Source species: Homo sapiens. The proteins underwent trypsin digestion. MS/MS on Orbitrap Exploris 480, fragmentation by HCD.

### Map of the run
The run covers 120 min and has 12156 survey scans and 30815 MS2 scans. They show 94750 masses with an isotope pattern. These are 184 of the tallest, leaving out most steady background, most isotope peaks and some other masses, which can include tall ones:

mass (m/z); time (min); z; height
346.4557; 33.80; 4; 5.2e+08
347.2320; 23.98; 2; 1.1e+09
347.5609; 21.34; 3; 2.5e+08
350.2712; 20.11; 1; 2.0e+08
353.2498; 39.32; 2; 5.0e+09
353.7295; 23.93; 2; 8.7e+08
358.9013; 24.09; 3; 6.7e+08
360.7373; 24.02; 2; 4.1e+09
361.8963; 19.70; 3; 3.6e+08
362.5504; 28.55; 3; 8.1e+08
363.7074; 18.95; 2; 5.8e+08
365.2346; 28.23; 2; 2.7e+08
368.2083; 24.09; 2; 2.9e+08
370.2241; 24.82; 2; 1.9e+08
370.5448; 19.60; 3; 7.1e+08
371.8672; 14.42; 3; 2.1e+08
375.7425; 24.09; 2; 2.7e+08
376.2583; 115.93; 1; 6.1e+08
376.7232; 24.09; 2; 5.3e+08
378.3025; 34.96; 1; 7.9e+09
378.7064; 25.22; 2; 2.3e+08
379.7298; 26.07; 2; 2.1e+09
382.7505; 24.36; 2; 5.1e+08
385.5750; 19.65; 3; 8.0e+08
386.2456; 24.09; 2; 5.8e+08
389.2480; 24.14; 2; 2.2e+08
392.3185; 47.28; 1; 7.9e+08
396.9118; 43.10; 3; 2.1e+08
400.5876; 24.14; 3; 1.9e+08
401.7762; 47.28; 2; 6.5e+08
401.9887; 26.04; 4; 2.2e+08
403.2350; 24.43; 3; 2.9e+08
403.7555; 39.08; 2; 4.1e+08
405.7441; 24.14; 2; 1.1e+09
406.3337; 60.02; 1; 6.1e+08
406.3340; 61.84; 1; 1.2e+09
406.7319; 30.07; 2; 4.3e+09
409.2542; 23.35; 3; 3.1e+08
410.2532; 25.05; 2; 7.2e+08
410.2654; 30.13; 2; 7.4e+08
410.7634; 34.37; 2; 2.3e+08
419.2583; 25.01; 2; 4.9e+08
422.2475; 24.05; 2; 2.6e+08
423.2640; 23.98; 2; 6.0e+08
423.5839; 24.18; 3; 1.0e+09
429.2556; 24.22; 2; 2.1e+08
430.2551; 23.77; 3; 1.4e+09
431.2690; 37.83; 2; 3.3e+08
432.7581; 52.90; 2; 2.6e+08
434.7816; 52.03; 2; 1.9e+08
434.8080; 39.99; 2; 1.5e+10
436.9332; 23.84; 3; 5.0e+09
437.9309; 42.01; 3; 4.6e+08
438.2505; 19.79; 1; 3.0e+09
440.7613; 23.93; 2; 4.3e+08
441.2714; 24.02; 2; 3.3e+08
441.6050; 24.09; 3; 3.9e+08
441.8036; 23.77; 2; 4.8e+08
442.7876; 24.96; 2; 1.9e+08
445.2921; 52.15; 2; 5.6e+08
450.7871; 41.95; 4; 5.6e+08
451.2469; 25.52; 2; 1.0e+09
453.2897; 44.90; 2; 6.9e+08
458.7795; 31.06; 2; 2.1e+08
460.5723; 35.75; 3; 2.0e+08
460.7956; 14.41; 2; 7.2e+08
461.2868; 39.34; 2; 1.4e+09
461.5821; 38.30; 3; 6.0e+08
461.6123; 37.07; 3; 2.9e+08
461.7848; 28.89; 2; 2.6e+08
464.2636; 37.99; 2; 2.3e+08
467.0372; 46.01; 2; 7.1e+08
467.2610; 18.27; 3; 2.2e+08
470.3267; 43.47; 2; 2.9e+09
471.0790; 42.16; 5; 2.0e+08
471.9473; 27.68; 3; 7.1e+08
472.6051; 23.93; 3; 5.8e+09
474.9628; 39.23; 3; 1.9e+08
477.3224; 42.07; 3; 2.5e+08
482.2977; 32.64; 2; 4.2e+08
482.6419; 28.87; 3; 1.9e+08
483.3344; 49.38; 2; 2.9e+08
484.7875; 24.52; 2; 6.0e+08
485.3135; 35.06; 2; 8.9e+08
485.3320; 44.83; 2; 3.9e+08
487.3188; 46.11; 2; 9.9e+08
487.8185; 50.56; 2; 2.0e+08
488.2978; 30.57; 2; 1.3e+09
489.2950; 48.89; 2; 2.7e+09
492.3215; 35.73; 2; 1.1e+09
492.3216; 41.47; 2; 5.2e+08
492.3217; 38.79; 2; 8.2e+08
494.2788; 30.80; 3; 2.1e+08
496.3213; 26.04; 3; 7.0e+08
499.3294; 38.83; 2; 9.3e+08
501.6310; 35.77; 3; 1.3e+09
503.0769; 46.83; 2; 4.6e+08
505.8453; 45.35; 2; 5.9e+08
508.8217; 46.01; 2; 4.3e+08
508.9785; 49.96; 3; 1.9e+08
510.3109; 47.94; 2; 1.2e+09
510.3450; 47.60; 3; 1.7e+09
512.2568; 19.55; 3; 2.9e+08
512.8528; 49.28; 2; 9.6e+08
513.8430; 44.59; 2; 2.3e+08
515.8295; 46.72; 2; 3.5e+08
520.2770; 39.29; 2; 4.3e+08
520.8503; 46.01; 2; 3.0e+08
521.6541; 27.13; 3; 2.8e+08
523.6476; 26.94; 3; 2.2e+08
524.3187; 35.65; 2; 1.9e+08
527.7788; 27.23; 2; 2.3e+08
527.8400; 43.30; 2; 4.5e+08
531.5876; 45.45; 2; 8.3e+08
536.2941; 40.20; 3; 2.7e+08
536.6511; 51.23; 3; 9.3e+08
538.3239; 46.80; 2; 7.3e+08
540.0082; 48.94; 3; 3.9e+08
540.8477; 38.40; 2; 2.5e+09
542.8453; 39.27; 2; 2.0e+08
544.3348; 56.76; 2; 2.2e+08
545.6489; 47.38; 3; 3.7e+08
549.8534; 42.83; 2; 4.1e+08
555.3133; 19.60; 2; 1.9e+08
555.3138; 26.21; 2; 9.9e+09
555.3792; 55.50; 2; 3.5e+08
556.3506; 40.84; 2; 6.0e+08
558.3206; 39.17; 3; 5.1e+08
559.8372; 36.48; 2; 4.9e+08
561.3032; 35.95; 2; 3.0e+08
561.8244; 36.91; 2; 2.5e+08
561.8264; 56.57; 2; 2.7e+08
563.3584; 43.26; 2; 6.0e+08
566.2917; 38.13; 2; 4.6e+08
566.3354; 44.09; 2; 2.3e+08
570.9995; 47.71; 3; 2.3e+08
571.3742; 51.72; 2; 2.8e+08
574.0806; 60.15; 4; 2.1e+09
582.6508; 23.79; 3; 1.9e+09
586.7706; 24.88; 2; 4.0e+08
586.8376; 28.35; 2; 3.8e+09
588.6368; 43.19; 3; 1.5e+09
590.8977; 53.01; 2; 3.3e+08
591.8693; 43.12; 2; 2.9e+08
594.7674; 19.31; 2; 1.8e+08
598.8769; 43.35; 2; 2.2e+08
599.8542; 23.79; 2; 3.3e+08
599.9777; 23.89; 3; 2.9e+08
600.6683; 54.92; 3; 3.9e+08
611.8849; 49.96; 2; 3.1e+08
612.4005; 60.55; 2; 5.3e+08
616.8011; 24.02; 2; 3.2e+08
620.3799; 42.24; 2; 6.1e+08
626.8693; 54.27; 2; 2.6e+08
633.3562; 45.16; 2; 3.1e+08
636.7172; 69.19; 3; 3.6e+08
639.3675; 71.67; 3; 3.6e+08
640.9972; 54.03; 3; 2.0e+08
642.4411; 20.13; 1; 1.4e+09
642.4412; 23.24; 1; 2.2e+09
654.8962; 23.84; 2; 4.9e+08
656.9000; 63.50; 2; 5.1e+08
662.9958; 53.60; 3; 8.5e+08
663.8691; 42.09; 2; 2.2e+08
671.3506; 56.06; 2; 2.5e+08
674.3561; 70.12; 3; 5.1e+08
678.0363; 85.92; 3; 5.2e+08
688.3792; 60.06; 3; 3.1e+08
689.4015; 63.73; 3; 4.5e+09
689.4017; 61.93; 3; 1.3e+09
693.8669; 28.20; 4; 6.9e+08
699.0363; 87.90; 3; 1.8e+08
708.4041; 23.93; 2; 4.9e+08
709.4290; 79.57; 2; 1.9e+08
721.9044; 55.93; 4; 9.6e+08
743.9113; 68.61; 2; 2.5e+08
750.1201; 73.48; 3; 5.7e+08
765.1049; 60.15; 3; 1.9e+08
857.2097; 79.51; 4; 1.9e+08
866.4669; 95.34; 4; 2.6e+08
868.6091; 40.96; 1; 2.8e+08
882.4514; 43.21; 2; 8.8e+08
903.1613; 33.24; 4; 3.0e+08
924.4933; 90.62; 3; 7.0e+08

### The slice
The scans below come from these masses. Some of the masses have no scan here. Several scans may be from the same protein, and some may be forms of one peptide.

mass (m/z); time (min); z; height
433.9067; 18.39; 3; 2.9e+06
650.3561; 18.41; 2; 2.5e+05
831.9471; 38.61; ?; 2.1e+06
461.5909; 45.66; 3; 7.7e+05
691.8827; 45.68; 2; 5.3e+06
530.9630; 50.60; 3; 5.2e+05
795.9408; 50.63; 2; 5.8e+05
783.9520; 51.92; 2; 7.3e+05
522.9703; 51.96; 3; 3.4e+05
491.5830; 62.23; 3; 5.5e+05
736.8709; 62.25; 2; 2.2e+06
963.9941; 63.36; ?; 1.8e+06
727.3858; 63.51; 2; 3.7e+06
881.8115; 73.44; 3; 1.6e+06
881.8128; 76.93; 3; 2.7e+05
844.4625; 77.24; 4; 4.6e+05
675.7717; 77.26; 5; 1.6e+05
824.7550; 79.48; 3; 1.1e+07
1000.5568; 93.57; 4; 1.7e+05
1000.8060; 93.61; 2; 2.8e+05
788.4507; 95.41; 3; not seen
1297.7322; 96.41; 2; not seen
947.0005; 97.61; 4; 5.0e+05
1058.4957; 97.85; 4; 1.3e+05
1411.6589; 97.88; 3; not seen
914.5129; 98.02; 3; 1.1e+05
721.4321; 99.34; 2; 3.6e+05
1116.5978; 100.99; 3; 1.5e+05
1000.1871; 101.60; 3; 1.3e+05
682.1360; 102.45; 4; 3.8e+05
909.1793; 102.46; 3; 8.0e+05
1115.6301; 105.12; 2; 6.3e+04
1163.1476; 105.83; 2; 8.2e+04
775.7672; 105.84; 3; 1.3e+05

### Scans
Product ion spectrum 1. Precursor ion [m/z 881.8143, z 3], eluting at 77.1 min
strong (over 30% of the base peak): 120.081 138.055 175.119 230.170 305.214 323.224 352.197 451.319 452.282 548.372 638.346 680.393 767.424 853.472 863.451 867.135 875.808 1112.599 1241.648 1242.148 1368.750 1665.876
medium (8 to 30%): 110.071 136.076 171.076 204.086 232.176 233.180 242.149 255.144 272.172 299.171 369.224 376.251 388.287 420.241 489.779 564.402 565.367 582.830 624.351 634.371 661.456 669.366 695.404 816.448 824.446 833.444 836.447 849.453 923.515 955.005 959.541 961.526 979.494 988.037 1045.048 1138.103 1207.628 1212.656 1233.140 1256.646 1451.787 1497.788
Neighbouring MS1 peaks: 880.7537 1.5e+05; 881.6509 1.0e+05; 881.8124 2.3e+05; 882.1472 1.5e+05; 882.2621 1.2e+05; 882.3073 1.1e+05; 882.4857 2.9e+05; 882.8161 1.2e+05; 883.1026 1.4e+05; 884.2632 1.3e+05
Suggested sequence: [TMTpro]-DTLTSRPAQ[Deamidated]GVVTTLENVSPPR (confident, 99%)
Fragment ions:
- y21++, 1112.599
- tag ion, 305.214
- b9++, 638.346
- y1+, 175.119
- parent-H2O+++, 875.808
- y13+, 1368.750
- y3-NH3+, 352.197
- y16+, 1665.876
- b1+, 420.241
- y2+, 272.172
- y6+, 669.366
- b16++, 988.037
- b6++, 489.779
- y3+, 369.224
- b6-NH3+, 961.526
- y11+, 1212.656
- y14+, 1497.788
- b15++, 923.515
- b13++, 816.448
- y2-NH3+, 255.144
- y16++, 833.444
- b3+, 634.371
- b19++, 1138.103
- b17++, 1045.048
- y18++, 955.005

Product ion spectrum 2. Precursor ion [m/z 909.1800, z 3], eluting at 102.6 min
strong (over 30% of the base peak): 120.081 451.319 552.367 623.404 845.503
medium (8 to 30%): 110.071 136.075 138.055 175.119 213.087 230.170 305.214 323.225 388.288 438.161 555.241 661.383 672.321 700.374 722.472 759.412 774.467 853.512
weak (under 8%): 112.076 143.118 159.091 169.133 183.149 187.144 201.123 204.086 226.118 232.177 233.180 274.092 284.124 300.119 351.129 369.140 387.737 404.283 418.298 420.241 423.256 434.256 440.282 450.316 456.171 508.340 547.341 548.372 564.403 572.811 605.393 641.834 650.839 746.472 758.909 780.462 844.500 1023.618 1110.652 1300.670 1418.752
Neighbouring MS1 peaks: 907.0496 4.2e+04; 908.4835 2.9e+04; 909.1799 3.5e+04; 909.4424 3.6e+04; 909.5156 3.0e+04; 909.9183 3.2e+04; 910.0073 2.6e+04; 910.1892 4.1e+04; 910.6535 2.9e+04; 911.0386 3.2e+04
Suggested sequence: [TMTpro]-EINLAPDSSSVVVSGLMVATK[TMTpro] (confident, 99%)
Fragment ions:
- b5+, 845.503
- y1+, 451.319
- y2+, 552.367
- y3+, 623.404
- y4+, 722.472
- b4+, 774.467
- tag ion, 305.214
- y5+, 853.512
- b3+, 661.383
- internal PD, 213.087
- internal PDS, 300.119
- b10-H2O+, 1300.670
- y7+, 1023.618
- b1+, 434.256
- y3-H2O+, 605.393
- b2+, 547.341
- y8+, 1110.652
- a4+, 746.472
- internal APD, 284.124

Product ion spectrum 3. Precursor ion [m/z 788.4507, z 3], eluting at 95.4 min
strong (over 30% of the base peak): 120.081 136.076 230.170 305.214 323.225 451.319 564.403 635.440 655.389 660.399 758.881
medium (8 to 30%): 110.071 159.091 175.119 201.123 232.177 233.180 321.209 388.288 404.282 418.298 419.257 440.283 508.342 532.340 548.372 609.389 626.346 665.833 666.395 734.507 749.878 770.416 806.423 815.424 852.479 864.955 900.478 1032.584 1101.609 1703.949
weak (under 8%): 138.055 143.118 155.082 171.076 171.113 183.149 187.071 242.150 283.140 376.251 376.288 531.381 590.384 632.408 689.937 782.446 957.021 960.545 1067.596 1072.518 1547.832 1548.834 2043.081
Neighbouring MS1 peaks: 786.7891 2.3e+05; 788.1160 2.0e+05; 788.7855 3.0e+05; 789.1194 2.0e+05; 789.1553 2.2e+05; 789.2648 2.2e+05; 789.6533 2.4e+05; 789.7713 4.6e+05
Suggested sequence: [TMTpro]-NLQPASEYTVSLVAIK[TMTpro] + a sodium ion in place of a proton (+21.982 Da) (site open) (possible, 40%)
Fragment ions:
- y1+, 451.319
- tag ion, 305.214
- b3+, 660.399
- y2+, 564.403
- y3+, 635.440
- immonium Y, 136.076
- y13+, 1703.949
- b1+, 419.257
- b2+, 532.340
- y4+, 734.507
- y13++, 852.479
- y7-H2O++, 508.342
- parent-H2O+++, 782.446
- a3+, 632.408

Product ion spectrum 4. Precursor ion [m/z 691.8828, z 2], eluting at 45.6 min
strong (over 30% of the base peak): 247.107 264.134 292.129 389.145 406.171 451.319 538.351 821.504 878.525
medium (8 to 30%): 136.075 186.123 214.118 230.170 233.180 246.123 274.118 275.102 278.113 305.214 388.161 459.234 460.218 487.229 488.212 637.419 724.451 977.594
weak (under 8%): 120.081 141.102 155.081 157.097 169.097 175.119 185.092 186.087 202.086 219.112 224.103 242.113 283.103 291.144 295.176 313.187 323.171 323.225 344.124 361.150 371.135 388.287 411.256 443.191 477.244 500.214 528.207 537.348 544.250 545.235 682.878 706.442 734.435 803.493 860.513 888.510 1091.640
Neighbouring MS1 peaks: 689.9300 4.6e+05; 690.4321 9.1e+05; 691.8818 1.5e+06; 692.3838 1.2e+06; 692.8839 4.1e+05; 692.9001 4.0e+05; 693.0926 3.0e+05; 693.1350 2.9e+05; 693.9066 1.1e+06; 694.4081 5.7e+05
Suggested sequence: QYNVGPSVSK[TMTpro] (confident, 99%)
Fragment ions:
- y6+, 878.525
- y2+, 538.351
- y5+, 821.504
- b3-NH3+, 389.145
- b3+, 406.171
- b2+, 292.129
- a2+, 264.134
- y1+, 451.319
- b3-H2O+, 388.161
- b2-NH3+, 275.102
- y3+, 637.419
- y4+, 724.451
- tag ion, 305.214
- y7+, 977.594
- b2-H2O+, 274.118
- immonium Y, 136.075
- internal NV-CO, 186.123
- internal YN, 278.113
- b4-H2O+, 487.229
- b4-NH3+, 488.212
- internal NV, 214.118
- internal GPS, 242.113
- y5++, 411.256
- y8+, 1091.640
- parent-H2O++, 682.878
- y6-H2O+, 860.513
- internal GP, 155.081
- internal PS, 185.092
- internal VG, 157.097
- b5-NH3+, 545.235
- b5-H2O+, 544.250
- y5-H2O+, 803.493
- internal GPS-H2O, 224.103
- y4-H2O+, 706.442

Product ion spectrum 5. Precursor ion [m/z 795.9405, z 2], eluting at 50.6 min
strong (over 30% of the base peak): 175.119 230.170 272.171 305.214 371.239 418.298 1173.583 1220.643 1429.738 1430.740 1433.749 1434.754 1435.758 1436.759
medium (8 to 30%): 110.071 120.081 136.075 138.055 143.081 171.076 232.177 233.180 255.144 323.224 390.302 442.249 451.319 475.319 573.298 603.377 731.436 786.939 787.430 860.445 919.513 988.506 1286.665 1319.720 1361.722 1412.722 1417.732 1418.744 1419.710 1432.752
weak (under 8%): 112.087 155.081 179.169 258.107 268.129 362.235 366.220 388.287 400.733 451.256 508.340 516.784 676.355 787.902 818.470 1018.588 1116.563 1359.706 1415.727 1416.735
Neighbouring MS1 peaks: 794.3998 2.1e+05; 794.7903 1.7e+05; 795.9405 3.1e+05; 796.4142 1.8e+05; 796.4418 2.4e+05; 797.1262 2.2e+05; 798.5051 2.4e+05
Suggested sequence: [TMTpro]-IGQQSTVSDVPR (confident, 99%)
Fragment ions:
- y3+, 371.239
- y11+, 1173.583
- y1+, 175.119
- b9+, 1220.643
- y2+, 272.171
- b1+, 418.298
- tag ion, 305.214
- y2-NH3+, 255.144
- b3+, 603.377
- a1+, 390.302
- y9+, 988.506
- parent-H2O++, 786.939
- b2+, 475.319
- b4+, 731.436
- parent-NH3++, 787.430
- y8+, 860.445
- b10+, 1319.720
- y5+, 573.298
- b6+, 919.513
- b7+, 1018.588
- b5+, 818.470
- immonium R-NH3, 112.087
- y10+, 1116.563

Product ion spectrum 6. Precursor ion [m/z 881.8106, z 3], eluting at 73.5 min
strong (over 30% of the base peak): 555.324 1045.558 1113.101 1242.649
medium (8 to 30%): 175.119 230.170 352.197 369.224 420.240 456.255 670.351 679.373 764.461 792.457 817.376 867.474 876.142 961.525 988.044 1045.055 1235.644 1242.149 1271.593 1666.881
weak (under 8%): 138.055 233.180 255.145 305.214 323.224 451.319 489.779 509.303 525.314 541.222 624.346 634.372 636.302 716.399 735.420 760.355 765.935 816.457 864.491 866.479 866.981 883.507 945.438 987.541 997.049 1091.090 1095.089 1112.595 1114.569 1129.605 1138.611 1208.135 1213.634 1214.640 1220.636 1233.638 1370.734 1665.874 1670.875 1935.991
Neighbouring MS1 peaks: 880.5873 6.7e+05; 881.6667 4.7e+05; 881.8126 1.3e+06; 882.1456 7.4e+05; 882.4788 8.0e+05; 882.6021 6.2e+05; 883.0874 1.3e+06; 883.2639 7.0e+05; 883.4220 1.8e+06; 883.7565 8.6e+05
Same precursor as scan 1, but 4 min earlier. A modification may sit on another residue here, which would move the fragments between the two sites. The peaks in common include that scan's b1+, b3+, b6++, b17++, y1+, y3+, y16+ and y21++.
Suggested sequence: [TMTpro]-DTLTSRPAQGVVTTLEN[Deamidated]VSPPR (confident, 99%)
Fragment ions:
- y5+, 555.324
- y3-NH3+, 352.197
- y6+, 670.351
- y1+, 175.119
- y3+, 369.224
- b17++, 1045.055
- b1+, 420.240
- y4+, 456.255
- parent-NH3+++, 876.142
- b6-NH3+, 961.525
- y2-NH3+, 255.145
- b6++, 489.779
- b14++ M+1, 866.981
- tag ion, 305.214
- y11+ M+1, 1214.640
- y10+, 1114.569
- y11+, 1213.634
- b16++, 987.541
- b8-NH3+, 1129.605
- b14++, 866.479
- y21++, 1112.595
- y16+, 1665.874
- b4+, 735.420
- b3+, 634.372

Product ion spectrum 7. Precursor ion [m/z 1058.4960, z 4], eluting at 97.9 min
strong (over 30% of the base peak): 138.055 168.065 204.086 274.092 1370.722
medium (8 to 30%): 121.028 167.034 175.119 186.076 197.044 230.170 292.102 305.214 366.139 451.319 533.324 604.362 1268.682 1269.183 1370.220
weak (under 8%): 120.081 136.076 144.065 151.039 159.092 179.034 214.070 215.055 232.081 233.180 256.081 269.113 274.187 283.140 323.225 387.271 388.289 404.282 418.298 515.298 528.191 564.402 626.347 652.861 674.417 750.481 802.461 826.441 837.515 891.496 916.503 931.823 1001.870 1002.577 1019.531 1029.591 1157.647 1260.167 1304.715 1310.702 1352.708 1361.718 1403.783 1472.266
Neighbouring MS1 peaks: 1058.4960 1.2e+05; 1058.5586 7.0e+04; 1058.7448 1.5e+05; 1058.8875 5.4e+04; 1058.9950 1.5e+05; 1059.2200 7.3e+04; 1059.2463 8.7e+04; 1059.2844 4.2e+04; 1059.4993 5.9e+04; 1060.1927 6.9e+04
Suggested sequence: [TMTpro]-LDAPTNLQFVNETDSTVLVR plus an N-glycan near 1695 Da; its composition is open (probable, 90%)
Fragment ions:
- oxonium HexNAc fragment, 138.055
- oxonium HexNAc, 204.086
- Y1++ M+1, 1370.722
- oxonium NeuAc-H2O, 274.092
- oxonium HexNAc-2H2O, 168.065
- oxonium HexNAc-H2O, 186.076
- Y1++, 1370.220
- oxonium HexHexNAc, 366.139
- Y0++ M+1, 1269.183
- b2+, 533.324
- b3+, 604.362
- oxonium NeuAc, 292.102
- y1+, 175.119
- Y0++, 1268.682
- tag ion, 305.214
- immonium F, 120.081
- oxonium HexNAc fragment, 144.065
- y6+, 674.417
- b1+, 418.298
- b6+, 916.503
- b7+, 1029.591
- b8+, 1157.647
- y3+, 387.271
- y2+, 274.187
- y9+, 1019.531
- b5+, 802.461
- b10+, 1403.783
- oxonium Hex2HexNAc, 528.191
- b9+, 1304.715

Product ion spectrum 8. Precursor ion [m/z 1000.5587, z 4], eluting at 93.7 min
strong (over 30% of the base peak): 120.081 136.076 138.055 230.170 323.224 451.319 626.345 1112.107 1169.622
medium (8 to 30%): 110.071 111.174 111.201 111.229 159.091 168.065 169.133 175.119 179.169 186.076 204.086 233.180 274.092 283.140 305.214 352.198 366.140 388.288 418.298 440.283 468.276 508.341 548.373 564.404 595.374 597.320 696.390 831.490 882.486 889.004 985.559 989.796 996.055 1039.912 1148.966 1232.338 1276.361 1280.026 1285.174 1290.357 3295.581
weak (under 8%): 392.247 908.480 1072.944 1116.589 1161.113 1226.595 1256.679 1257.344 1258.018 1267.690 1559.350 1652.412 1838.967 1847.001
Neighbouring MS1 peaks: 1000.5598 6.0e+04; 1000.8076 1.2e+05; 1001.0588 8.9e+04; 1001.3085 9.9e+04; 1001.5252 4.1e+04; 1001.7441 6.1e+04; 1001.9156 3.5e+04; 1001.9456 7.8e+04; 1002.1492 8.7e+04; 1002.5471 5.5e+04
Suggested sequence: [TMTpro]-YEVSVYALK[TMTpro]DTLTSRPAQGVVTTLENVSPPR (probable, 90%)
Fragment ions:
- y21++, 1112.107
- y22++, 1169.622
- immonium Y, 136.076
- tag ion, 305.214
- b10++, 889.004
- y1+, 175.119
- b9++, 831.490
- a1+, 440.283
- b3+, 696.390
- y26+++, 1039.912
- b2+, 597.320
- b5+, 882.486
- y3-NH3+, 352.198
- b1+, 468.276
- b26+++, 1148.966
- y25+++, 985.559
- y28++, 1652.412
- b7+, 1116.589
- y26++, 1559.350
- y27+++, 1072.944
- y22-NH3++, 1161.113

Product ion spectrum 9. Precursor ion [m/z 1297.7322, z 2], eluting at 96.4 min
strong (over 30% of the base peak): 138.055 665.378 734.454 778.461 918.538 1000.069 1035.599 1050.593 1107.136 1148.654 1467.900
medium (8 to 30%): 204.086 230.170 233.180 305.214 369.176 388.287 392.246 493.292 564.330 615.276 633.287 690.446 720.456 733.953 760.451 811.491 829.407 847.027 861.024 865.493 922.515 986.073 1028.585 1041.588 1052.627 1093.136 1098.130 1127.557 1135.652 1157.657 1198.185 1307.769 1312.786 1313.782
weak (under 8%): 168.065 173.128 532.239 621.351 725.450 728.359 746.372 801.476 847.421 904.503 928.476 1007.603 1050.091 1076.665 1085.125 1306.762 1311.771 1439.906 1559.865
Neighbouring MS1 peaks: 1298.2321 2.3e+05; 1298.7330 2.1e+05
Suggested sequence: [TMTpro]-STATISGLK[TMTpro]PGVDYTITVY (confident, 99%)
Fragment ions:
- b9++, 734.454
- b13++, 918.538
- b15++, 1050.593
- b9+, 1467.900
- b17-H2O++, 1148.654
- b16++, 1107.136
- b14++, 1000.069
- b8+, 1035.599
- b5+, 778.461
- b4+, 665.378
- b12++, 861.024
- b6+, 865.493
- b17++, 1157.657
- b15-H2O++, 1041.588
- tag ion, 305.214
- b7+, 922.515
- b3+, 564.330
- b16-H2O++, 1098.130
- b1+, 392.246
- b5-H2O+, 760.451
- internal SGLK[TMTpro], 690.446
- b11++, 811.491
- internal PGVD, 369.176
- b18-H2O++, 1198.185
- b2+, 493.292
- y10+, 1127.557
- internal PGVDYT, 633.287
- a9+, 1439.906
- y11+, 1559.865
- a8+, 1007.603
- internal PGVDY, 532.239
- b9-H2O++, 725.450
- b7-H2O+, 904.503

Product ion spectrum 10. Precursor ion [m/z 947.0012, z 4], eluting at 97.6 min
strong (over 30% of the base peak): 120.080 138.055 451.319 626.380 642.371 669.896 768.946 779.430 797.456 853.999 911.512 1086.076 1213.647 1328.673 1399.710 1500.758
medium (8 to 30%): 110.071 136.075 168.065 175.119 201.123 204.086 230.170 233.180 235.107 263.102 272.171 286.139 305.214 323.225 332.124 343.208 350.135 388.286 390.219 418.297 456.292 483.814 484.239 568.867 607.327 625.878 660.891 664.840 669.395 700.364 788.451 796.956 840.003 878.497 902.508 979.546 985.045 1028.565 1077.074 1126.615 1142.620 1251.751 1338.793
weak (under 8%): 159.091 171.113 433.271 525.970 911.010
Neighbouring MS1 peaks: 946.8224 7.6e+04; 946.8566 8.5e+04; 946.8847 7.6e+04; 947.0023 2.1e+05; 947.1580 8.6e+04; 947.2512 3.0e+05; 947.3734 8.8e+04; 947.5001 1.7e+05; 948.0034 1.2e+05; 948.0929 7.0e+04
Suggested sequence: [TMTpro]-QK[TMTpro]TGLDSPTGIDFSDITAN[Deamidated]SFTVHWIAPR picked at isotope +1 (probable, 90%)
Fragment ions:
- b12++, 911.512
- b10++, 797.456
- immonium F, 120.080
- b15++, 1086.076
- b7++, 669.896
- b6++, 626.380
- y11+, 1328.673
- b11++, 853.999
- y5+, 642.371
- y6+, 779.430
- y12+, 1399.710
- y13+, 1500.758
- y10+, 1213.647
- b9++, 768.946
- y3+, 343.208
- immonium H, 110.071
- y1+, 175.119
- b5++, 568.867
- y9+, 1126.615
- y4+, 456.292
- y2+, 272.171
- y8+, 979.546
- tag ion, 305.214
- internal FS, 235.107
- y7+, 878.497
- b6+, 1251.751
- b13++, 985.045
- y10++, 607.327
- y11++, 664.840
- b10-H2O++, 788.451
- internal TV, 201.123
- internal PTGID, 484.239
- y6++, 390.219
- b7+, 1338.793
- b16++, 1142.620
- b3++, 483.814
- y12++, 700.364
- b7-H2O++, 660.891
- internal GLD, 286.139
- b12-H2O++, 902.508
- internal DF, 263.102
- b15-H2O++, 1077.074
- internal DFS, 350.135
- b14++, 1028.565
- internal DFS-H2O, 332.124
- immonium W, 159.091
- internal GL, 171.113
- b1+, 433.271

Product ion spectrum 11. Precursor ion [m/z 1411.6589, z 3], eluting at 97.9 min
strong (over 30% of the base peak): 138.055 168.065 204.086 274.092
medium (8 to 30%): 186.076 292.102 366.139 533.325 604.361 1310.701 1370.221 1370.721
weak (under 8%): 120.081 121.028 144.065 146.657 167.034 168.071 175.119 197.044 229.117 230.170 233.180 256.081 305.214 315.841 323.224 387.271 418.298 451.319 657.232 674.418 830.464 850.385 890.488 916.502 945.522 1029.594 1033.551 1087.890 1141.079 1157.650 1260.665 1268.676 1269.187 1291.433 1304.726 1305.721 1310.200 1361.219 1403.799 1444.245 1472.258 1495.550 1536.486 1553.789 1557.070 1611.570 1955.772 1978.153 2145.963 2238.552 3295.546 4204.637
Suggested sequence: [TMTpro]-LDAPTNLQFVNETDSTVLVR, glycosylated (about 1696 Da of glycan, composition uncertain), taking the precursor as the M+1 isotope peak (probable, 90%)
Fragment ions:
- oxonium HexNAc fragment, 138.055
- oxonium HexNAc, 204.086
- oxonium HexNAc-2H2O, 168.065
- Y1++ M+1, 1370.721
- oxonium HexHexNAc, 366.139
- oxonium HexNAc-H2O, 186.076
- Y1++, 1370.221
- b2+, 533.325
- b3+, 604.361
- y6+, 674.418
- y1+, 175.119
- oxonium HexNAc fragment, 144.065
- b1+, 418.298
- b8+, 1157.650
- tag ion, 305.214
- Y0++, 1268.676
- b7+, 1029.594
- immonium F, 120.081
- b6+, 916.502
- b9+ M+1, 1305.721
- y8+, 890.488
- b10+, 1403.799
- b9+, 1304.726
- y3+, 387.271

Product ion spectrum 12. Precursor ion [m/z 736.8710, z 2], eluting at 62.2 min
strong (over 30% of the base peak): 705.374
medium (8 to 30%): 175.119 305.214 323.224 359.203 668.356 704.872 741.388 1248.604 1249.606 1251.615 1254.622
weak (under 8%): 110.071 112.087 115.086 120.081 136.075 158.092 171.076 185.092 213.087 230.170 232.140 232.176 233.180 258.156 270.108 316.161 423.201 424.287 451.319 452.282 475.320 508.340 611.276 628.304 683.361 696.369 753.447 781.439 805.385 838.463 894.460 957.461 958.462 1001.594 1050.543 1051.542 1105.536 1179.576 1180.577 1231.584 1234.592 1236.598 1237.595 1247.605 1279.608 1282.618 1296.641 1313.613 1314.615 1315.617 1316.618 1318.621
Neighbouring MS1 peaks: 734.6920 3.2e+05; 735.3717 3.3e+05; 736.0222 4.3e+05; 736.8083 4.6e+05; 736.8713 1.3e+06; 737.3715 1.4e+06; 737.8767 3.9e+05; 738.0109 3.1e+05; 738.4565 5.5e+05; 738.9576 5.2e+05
Suggested sequence: [TMTpro]-FTN[Deamidated]IGPDTM[Oxidation]R (confident, 98%)
Fragment ions:
- y7-CH4SO+, 741.388
- y3-CH4SO+, 359.203
- b3+, 668.356
- parent-CH4SO++, 704.872
- y1+, 175.119
- tag ion, 305.214
- b5+, 838.463
- b4+, 781.439
- immonium F, 120.081
- b1+, 452.282
- y3+, 423.201
- a1+, 424.287
- b7+, 1050.543
- y6-CH4SO+, 628.304
- y7+, 805.385
- y1-NH3+, 158.092
- a4+, 753.447
- y2-CH4SO+, 258.156
- y9-CH4SO+, 957.461
- immonium R-NH3, 112.087

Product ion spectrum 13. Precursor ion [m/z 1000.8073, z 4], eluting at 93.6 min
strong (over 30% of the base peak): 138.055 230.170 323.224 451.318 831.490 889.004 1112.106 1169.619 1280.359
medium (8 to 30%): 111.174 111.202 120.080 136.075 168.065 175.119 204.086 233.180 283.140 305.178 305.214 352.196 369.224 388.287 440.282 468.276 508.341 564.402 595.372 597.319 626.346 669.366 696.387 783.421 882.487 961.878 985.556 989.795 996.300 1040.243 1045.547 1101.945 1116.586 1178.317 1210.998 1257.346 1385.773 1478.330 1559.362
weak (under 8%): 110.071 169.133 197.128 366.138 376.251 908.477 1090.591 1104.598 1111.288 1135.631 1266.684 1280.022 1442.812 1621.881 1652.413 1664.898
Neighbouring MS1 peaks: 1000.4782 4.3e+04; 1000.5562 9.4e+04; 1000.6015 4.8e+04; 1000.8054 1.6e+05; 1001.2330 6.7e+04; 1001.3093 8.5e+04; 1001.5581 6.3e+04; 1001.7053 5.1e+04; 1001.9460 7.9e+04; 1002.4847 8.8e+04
Suggested sequence: [TMTpro]-YEVSVYALK[TMTpro]DTLTSRPAQGVVTTLENVSPPR picked at isotope +1 (probable, 90%)
Fragment ions:
- y21++, 1112.106
- y22++, 1169.619
- b10++, 889.004
- b9++, 831.490
- tag ion, 305.214
- immonium Y, 136.075
- parent-NH3++++, 996.300
- b5+, 882.487
- y1+, 175.119
- y23++, 1385.773
- y3-NH3+, 352.196
- b4+, 783.421
- b1+, 468.276
- y25+++, 985.556
- y28+++, 1101.945
- b3+, 696.387
- b2+, 597.319
- b7+, 1116.586
- y26++, 1559.362
- b28+++, 1210.998
- a1+, 440.282
- y6+, 669.366
- y3+, 369.224
- b6+, 1045.547
- y24+++, 961.878
- y28++, 1652.413
- y16+, 1664.898

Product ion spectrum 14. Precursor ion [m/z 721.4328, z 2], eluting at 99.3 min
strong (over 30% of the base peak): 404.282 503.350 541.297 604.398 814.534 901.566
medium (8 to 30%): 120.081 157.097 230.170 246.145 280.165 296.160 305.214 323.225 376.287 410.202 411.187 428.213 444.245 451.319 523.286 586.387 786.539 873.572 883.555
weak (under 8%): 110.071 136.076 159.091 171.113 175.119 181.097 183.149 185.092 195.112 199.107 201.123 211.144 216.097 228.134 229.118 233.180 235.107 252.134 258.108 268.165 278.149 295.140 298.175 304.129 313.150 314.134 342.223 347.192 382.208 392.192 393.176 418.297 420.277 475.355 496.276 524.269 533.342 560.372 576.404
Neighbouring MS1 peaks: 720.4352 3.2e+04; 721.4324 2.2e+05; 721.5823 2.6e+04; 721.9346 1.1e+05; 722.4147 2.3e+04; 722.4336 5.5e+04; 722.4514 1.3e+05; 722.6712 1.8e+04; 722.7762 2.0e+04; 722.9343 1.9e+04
Suggested sequence: [TMTpro]-VVTPLSPPTNL (confident, 99%)
Fragment ions:
- y5+, 541.297
- b3+, 604.398
- b1+, 404.282
- b2+, 503.350
- b6+, 901.566
- b5+, 814.534
- y4+, 444.245
- b6-H2O+, 883.555
- a1+, 376.287
- tag ion, 305.214
- b3-H2O+, 586.387
- internal PPT, 296.160
- a6+, 873.572
- internal VTP-H2O, 280.165
- a5+, 786.539
- internal PPTN, 410.202
- y5-H2O+, 523.286
- y2+, 246.145
- internal SP-CO, 157.097
- internal SP, 185.092
- internal TP, 199.107
- internal PTN, 313.150
- internal PP, 195.112
- internal TN, 216.097
- y5-NH3+, 524.269
- y2-NH3+, 229.118
- a3+, 576.404
- internal PPT-H2O, 278.149
- internal VTP, 298.175
- internal TP-H2O, 181.097
- internal TP-CO, 171.113
- internal PL-CO, 183.149
- y2-H2O+, 228.134
- y3+, 347.192
- internal VT, 201.123
- internal PTN-H2O, 295.140
- a2+, 475.355
- internal PL, 211.144

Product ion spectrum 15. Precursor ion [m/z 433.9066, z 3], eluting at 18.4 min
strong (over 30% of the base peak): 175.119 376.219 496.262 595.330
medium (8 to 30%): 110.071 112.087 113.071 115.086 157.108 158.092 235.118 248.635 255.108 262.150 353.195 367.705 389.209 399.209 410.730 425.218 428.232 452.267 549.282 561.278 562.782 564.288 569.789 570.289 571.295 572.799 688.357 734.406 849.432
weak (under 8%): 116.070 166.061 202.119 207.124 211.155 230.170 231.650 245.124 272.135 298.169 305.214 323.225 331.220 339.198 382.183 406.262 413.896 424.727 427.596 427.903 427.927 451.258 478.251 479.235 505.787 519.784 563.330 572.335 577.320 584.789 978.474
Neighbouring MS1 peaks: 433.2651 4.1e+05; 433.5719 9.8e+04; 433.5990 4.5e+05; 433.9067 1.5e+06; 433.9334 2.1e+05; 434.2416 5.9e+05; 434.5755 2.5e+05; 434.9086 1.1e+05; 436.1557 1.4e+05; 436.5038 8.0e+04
Suggested sequence: [TMTpro]-EDRVPHSR (confident, 99%)
Fragment ions:
- y6++, 376.219
- y4+, 496.262
- y1+, 175.119
- y5+, 595.330
- b3++, 353.195
- b2+, 549.282
- y7-NH3+, 849.432
- immonium R-NH3, 112.087
- y4++, 248.635
- immonium H, 110.071
- internal PH, 235.118
- y1-NH3+, 158.092
- parent-NH3+++, 428.232
- b3-NH3+, 688.357
- y2+, 262.150
- y3+, 399.209
- y6-NH3++, 367.705
- y7-NH3++, 425.218
- y6-NH3+, 734.406
- y1-H2O+, 157.108
- b6++, 519.784
- y7-H2O++, 424.727
- y5-H2O+, 577.320
- y2-NH3+, 245.124
- b5++, 451.258
- y4-NH3+, 479.235
- tag ion, 305.214
- internal PH-CO, 207.124
- y4-H2O+, 478.251
- a1+, 406.262
- y3-NH3+, 382.183
- parent-H2O+++, 427.903
- y5++, 298.169
- internal DR, 272.135

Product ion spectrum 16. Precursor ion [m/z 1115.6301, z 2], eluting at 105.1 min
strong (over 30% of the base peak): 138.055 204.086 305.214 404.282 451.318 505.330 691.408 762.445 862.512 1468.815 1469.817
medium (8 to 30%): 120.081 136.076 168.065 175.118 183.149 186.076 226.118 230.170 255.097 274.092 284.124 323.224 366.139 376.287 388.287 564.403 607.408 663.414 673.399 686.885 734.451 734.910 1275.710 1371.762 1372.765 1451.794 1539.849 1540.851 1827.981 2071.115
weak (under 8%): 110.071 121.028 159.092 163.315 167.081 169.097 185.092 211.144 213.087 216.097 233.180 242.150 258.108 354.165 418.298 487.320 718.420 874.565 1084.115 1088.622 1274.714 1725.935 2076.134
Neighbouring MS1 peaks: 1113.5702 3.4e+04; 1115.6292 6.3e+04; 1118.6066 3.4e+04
Suggested sequence: [TMTpro]-VTWAPPPSIDLTNFLVR (confident, 99%)
Fragment ions:
- b4+, 762.445
- b1+, 404.282
- y13+, 1468.815
- b3+, 691.408
- b2+, 505.330
- y7+, 862.512
- tag ion, 305.214
- immonium F, 120.081
- y1+, 175.118
- y14+ M+1, 1540.851
- a1+, 376.287
- a3+, 663.414
- y12+, 1371.762
- a4+, 734.451
- y14+, 1539.849
- y13-NH3+, 1451.794
- y13++, 734.910
- b3-H2O+, 673.399
- b2-H2O+, 487.320
- y11+, 1274.714
- internal AP, 169.097
- immonium W, 159.092
- internal TN, 216.097
- internal PS, 185.092
- internal PS-H2O, 167.081
- y15+, 1725.935

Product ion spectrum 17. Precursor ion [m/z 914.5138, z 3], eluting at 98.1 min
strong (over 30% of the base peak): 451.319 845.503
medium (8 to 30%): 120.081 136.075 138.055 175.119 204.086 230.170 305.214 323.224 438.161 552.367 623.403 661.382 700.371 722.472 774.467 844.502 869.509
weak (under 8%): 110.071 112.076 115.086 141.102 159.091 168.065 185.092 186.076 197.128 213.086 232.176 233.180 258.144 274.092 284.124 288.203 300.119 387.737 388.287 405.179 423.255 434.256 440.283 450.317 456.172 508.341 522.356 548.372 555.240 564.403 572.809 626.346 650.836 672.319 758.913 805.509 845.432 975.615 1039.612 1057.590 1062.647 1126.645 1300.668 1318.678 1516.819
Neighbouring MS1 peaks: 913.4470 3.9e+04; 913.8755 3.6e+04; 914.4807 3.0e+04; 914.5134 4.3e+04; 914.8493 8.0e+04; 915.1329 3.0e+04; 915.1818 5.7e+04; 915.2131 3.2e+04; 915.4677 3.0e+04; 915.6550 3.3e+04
Relative to scan 2, the neutral mass is about 16.00 Da heavier. Recurring here: that scan's b1+, b3+, b4+, b5+, y1+, y2+, y3+ and y4+. Moved by the same mass: scan 2's y5+ to 869.509, y7+ to 1039.612, y8+ to 1126.645.
Suggested sequence: [TMTpro]-EINLAPDSSSVVVSGLM[Oxidation]VATK[TMTpro] (confident, 99%)
Fragment ions:
- b5+, 845.503
- y1+, 451.319
- y3+, 623.403
- y2+, 552.367
- b4+, 774.467
- y4+, 722.472
- tag ion, 305.214
- b3+, 661.382
- y5+, 869.509
- y8+, 1126.645
- internal PDS, 300.119
- b10-H2O+, 1300.668
- y7-CH4SO+, 975.615
- y5-CH4SO+, 805.509
- internal PD, 213.086
- y8-CH4SO+, 1062.647
- y7+, 1039.612
- b7+, 1057.590
- internal APD, 284.124
- b10+, 1318.678
- internal SGLM[Oxidation], 405.179
- b12+, 1516.819
- internal SGL, 258.144
- b1+, 434.256
- internal PD-CO, 185.092

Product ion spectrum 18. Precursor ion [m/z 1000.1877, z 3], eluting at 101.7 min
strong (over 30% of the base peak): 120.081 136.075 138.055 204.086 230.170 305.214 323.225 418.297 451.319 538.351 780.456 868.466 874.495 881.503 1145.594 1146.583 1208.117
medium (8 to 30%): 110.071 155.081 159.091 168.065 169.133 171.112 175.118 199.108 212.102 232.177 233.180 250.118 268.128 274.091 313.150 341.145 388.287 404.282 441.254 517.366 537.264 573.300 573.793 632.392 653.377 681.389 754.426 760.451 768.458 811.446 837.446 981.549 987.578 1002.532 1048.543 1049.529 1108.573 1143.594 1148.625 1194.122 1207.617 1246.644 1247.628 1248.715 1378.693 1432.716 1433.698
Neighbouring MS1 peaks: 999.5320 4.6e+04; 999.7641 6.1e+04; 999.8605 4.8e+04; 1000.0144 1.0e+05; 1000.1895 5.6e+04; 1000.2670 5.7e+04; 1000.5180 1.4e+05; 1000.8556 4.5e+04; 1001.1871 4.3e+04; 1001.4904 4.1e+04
Suggested sequence: [TMTpro]-FTQVTPTSLSAQWTPPN[Deamidated]VQ[Deamidated]LTGYR (possible, 45%); alternatively [TMTpro]-FTQVTPTSLSAQ[Deamidated]WTPPNVQ[Deamidated]LTGYR (unlikely, 20%); alternatively [TMTpro]-FTQVTPTSLSAQWTPPNVQ[Deamidated]LTGYR picked at isotope +1 (unlikely, 10%)
Fragment ions, taking the likeliest candidate:
- b5+, 881.503
- immonium F, 120.081
- y10+, 1146.583
- immonium Y, 136.075
- tag ion, 305.214
- b4+, 780.456
- immonium W, 159.091
- y1+, 175.118
- b3+, 681.389
- y11+, 1247.628
- y9+, 1049.529
- y12+, 1433.698
- y10++, 573.793
- y7+, 837.446
- b8-H2O+, 1148.625

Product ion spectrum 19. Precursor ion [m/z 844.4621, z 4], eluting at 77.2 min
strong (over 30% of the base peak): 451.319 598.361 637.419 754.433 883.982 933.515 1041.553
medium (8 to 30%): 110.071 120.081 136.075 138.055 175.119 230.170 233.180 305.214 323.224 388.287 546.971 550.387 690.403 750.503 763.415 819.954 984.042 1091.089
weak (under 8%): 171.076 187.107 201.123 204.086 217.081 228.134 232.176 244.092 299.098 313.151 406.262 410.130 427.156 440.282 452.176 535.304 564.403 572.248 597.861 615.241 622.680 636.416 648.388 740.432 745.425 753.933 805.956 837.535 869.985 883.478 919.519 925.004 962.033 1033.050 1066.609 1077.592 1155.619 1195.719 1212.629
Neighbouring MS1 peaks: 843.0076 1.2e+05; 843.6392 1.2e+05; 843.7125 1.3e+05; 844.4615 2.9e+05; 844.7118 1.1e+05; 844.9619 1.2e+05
Suggested sequence: [TMTpro]-TEIDK[TMTpro]PSQMQVTDVQDNSISVK[TMTpro] (confident, 99%)
Fragment ions:
- y3+, 637.419
- y1+, 451.319
- b5++, 598.361
- b13++, 1041.553
- b10++, 883.982
- b8++, 754.433
- b11++, 933.515
- y2+, 550.387
- b9++, 819.954
- b4+, 763.415
- tag ion, 305.214
- y4+, 750.503
- b14++, 1091.089
- b12++, 984.042
- b7++, 690.403
- b5+, 1195.719
- y7+, 1066.609
- internal QD, 244.092
- b2+, 535.304
- b8-H2O++, 745.425
- b3+, 648.388
- b16++, 1212.629
- internal PSQMQ, 572.248
- y5+, 837.535
- internal QV, 228.134
- internal VT, 201.123
- internal TD, 217.081
- b1+, 406.262
- internal PSQ, 313.151
- b11-NH3++, 925.004
- internal SV, 187.107

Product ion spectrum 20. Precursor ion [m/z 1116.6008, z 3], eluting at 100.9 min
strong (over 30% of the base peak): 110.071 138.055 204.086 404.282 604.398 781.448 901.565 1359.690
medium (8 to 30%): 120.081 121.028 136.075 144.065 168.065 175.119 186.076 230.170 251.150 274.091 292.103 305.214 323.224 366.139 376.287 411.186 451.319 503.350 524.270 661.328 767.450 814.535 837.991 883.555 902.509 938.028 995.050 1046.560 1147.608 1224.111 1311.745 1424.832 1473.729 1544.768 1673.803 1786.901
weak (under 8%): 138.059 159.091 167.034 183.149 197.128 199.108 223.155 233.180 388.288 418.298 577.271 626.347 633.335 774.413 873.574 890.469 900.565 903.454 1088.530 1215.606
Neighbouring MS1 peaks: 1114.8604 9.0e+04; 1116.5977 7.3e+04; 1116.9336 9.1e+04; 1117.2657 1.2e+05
Compared with scan 14, this peptide measures about 1905.93 Da heavier. Shared peaks include scan 14's b1+, b2+, b3+, b5+ and b6+.
Suggested sequence: [TMTpro]-VVTPLSPPTN[Deamidated]LHLEANPDTGVLTVSWER (probable, 95%)
Fragment ions:
- y12+, 1359.690
- b6+, 901.565
- b3+, 604.398
- immonium H, 110.071
- b1+, 404.282
- b12++, 781.448
- y10+, 1147.608
- y1+, 175.119
- tag ion, 305.214
- y15+, 1673.803
- b5+, 814.535
- b2+, 503.350
- internal PPTN[Deamidated], 411.186
- y14+, 1544.768
- b14++, 902.509
- y13+, 1473.729
- b11+, 1424.832
- y22++, 1224.111
- y16+, 1786.901
- internal PPTN[Deamidated]LH, 661.328
- internal PPTN[Deamidated]L, 524.270
- b6-H2O+, 883.555
- b15++, 938.028
- b16++, 995.050
- y9+, 1046.560
- a1+, 376.287
- b13++, 837.991
- internal LH, 251.150
- b10+, 1311.745
- y7+, 890.469
- y4+, 577.271
- immonium W, 159.091
- internal LH-CO, 223.155
- a6+, 873.574
- y22-NH3++, 1215.606
- internal TP, 199.108

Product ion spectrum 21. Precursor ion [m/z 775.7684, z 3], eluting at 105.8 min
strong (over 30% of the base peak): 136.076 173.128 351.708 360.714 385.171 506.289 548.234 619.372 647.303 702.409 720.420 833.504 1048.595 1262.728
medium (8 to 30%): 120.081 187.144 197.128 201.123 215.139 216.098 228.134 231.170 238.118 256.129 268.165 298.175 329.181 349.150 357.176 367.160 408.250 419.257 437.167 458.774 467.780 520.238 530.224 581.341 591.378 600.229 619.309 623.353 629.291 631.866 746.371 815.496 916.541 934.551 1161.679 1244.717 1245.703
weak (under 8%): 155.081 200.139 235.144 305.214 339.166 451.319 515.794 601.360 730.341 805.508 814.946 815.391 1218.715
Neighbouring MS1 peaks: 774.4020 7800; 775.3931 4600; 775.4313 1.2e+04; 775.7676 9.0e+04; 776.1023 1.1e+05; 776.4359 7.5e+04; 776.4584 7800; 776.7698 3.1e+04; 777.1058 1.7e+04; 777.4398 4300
Suggested sequence: [TMTpro]-NSITLTNLTPGTEYVVSIV (confident, 99%)
Fragment ions:
- b4+, 720.420
- b3+, 619.372
- b4-H2O+, 702.409
- b2+, 506.289
- b5+, 833.504
- internal PGTEY, 548.234
- internal PGTEYV, 647.303
- b9+, 1262.728
- internal SI-CO, 173.128
- b7+, 1048.595
- immonium Y, 136.076
- internal PGTE, 385.171
- b6+, 934.551
- internal SI, 201.123
- b8+, 1161.679
- internal TPG, 256.129
- internal TPG-H2O, 238.118
- internal IT, 215.139
- b6-H2O+, 916.541
- b9-NH3+, 1245.703
- y2+, 231.170
- internal TN, 216.098
- b9-H2O+, 1244.717
- internal LTN, 329.181
- b5-H2O+, 815.496
- a3+, 591.378
- internal IT-CO, 187.144
- internal IT-H2O, 197.128
- b1+, 419.257
- internal TPGT, 357.176
- internal NL, 228.134
- a5+, 805.508
- b3-H2O+, 601.360
- internal PG, 155.081
- tag ion, 305.214
- internal NL-CO, 200.139

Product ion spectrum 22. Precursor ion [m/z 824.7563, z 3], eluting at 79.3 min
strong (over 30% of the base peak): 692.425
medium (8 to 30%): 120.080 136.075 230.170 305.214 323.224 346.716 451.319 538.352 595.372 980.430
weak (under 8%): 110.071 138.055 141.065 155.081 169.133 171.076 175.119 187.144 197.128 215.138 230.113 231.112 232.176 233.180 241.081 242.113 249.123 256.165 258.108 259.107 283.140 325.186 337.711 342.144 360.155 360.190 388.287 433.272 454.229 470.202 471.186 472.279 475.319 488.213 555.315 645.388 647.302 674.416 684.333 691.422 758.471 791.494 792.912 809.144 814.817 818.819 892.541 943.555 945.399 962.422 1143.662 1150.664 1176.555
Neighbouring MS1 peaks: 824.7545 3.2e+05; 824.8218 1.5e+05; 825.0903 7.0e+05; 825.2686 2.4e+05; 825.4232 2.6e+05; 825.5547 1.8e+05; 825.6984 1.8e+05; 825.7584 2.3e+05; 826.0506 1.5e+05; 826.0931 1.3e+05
Suggested sequence: ITYGETGGNSPVQEFTVPGSK[TMTpro] (probable, 90%)
Fragment ions:
- y4+, 692.425
- immonium F, 120.080
- y3+, 595.372
- y4++, 346.716
- y1+, 451.319
- immonium Y, 136.075
- y2+, 538.352
- tag ion, 305.214
- b10+, 980.430
- internal PVQ, 325.186
- internal FT-H2O, 231.112
- internal QE, 258.108
- internal PG, 155.081
- b10-H2O+, 962.422
- y5+, 791.494
- a2+, 187.144
- b2-H2O+, 197.128
- y4-H2O++, 337.711
- b2+, 215.138
- b12+, 1176.555
- internal PVQE, 454.229
- internal FT, 249.123
- y4-H2O+, 674.416
- internal QE-CO, 230.113
- internal PGS, 242.113
- y6+, 892.541
- b3-H2O+, 360.190
- b6-H2O+, 647.302

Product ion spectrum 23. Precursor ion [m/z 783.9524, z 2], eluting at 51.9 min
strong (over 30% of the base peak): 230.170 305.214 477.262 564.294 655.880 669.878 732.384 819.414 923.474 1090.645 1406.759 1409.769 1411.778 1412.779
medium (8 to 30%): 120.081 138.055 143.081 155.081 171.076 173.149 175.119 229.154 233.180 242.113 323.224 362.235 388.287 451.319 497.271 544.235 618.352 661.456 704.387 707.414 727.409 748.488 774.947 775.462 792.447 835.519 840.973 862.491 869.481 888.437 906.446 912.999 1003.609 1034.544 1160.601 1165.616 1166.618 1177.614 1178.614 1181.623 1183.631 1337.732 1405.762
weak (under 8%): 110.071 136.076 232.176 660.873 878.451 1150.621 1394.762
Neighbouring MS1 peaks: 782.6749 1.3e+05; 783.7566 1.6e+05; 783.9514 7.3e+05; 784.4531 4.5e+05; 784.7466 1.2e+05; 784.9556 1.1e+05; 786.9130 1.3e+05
Suggested sequence: [TMTpro]-GDSPASSK[TMTpro]PI (confident, 99%)
Fragment ions:
- b8++, 669.878
- b2+, 477.262
- tag ion, 305.214
- b3+, 564.294
- b6+, 819.414
- b5+, 732.384
- y8+, 1090.645
- y7+, 1003.609
- y5+, 835.519
- b1+, 362.235
- y3+, 661.456
- b7+, 906.446
- y4+, 748.488
- internal PASSK[TMTpro], 775.462
- b7-H2O+, 888.437
- y2+, 229.154
- a5+, 704.387
- parent-H2O++, 774.947
- a7+, 878.451
- b8-H2O++, 660.873

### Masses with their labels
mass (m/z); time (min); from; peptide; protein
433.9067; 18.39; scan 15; [TMTpro]-EDRVPHSR; FN1
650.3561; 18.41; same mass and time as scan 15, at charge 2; [TMTpro]-EDRVPHSR; FN1
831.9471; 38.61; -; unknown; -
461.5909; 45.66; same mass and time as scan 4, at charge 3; QYNVGPSVSK[TMTpro]; FN1
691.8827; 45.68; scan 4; QYNVGPSVSK[TMTpro]; FN1
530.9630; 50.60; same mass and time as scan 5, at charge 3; [TMTpro]-IGQQSTVSDVPR; FN1
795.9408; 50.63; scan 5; [TMTpro]-IGQQSTVSDVPR; FN1
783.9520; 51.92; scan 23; [TMTpro]-GDSPASSK[TMTpro]PI; FN1
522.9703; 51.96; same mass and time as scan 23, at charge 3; [TMTpro]-GDSPASSK[TMTpro]PI; FN1
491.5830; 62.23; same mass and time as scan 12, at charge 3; [TMTpro]-FTN[Deamidated]IGPDTM[Oxidation]R; FN1
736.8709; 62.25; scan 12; [TMTpro]-FTN[Deamidated]IGPDTM[Oxidation]R; FN1
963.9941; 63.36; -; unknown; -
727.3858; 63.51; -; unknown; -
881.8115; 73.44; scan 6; [TMTpro]-DTLTSRPAQGVVTTLEN[Deamidated]VSPPR; FN1
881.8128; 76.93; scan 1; [TMTpro]-DTLTSRPAQ[Deamidated]GVVTTLENVSPPR; FN1
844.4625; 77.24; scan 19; [TMTpro]-TEIDK[TMTpro]PSQMQVTDVQDNSISVK[TMTpro]; FN1
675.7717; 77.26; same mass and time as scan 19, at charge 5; [TMTpro]-TEIDK[TMTpro]PSQMQVTDVQDNSISVK[TMTpro]; FN1
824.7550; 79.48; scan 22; ITYGETGGNSPVQEFTVPGSK[TMTpro]; FN1
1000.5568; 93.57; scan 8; [TMTpro]-YEVSVYALK[TMTpro]DTLTSRPAQGVVTTLENVSPPR; FN1
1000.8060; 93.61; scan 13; [TMTpro]-YEVSVYALK[TMTpro]DTLTSRPAQGVVTTLENVSPPR picked at isotope +1; FN1
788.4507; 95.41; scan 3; [TMTpro]-NLQPASEYTVSLVAIK[TMTpro] + a sodium ion in place of a proton (+21.982 Da) (site open) (only a guess); FN1, if the peptide is right
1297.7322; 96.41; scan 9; [TMTpro]-STATISGLK[TMTpro]PGVDYTITVY; FN1
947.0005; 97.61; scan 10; [TMTpro]-QK[TMTpro]TGLDSPTGIDFSDITAN[Deamidated]SFTVHWIAPR picked at isotope +1; FN1
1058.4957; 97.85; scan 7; [TMTpro]-LDAPTNLQFVNETDSTVLVR plus an N-glycan near 1695 Da; its composition is open; FN1
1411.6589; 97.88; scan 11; [TMTpro]-LDAPTNLQFVNETDSTVLVR plus an N-glycan near 1696 Da; its composition is open, taking the precursor as the M+1 isotope peak; FN1
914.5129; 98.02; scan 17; [TMTpro]-EINLAPDSSSVVVSGLM[Oxidation]VATK[TMTpro]; FN1
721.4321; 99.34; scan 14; [TMTpro]-VVTPLSPPTNL; FN1
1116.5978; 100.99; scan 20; [TMTpro]-VVTPLSPPTN[Deamidated]LHLEANPDTGVLTVSWER; FN1
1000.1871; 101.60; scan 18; [TMTpro]-FTQVTPTSLSAQWTPPN[Deamidated]VQ[Deamidated]LTGYR (only a guess); FN1, if the peptide is right
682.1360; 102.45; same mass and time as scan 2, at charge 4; [TMTpro]-EINLAPDSSSVVVSGLMVATK[TMTpro]; FN1
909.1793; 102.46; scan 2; [TMTpro]-EINLAPDSSSVVVSGLMVATK[TMTpro]; FN1
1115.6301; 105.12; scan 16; [TMTpro]-VTWAPPPSIDLTNFLVR; FN1
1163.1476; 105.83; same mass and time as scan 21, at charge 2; [TMTpro]-NSITLTNLTPGTEYVVSIV; FN1
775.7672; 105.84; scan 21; [TMTpro]-NSITLTNLTPGTEYVVSIV; FN1

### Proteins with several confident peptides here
- Scans 1, 2, 4, 5, 6, 7, 8, 9, 10, 11, 12, 13, 14, 15, 16, 17, 19, 20, 21, 22 and 23: 17 peptides of Fibronectin (FN1, P02751). These scans cover residues 997-1016, 1041-1050, 1170-1197, 1366-1392, 1445-1473, 1494-1520, 1532-1543, 1571-1610, 1616-1625, 1631-1652 and 1858-1909 of its 2477 residues. Scans 3 and 18 may belong here too.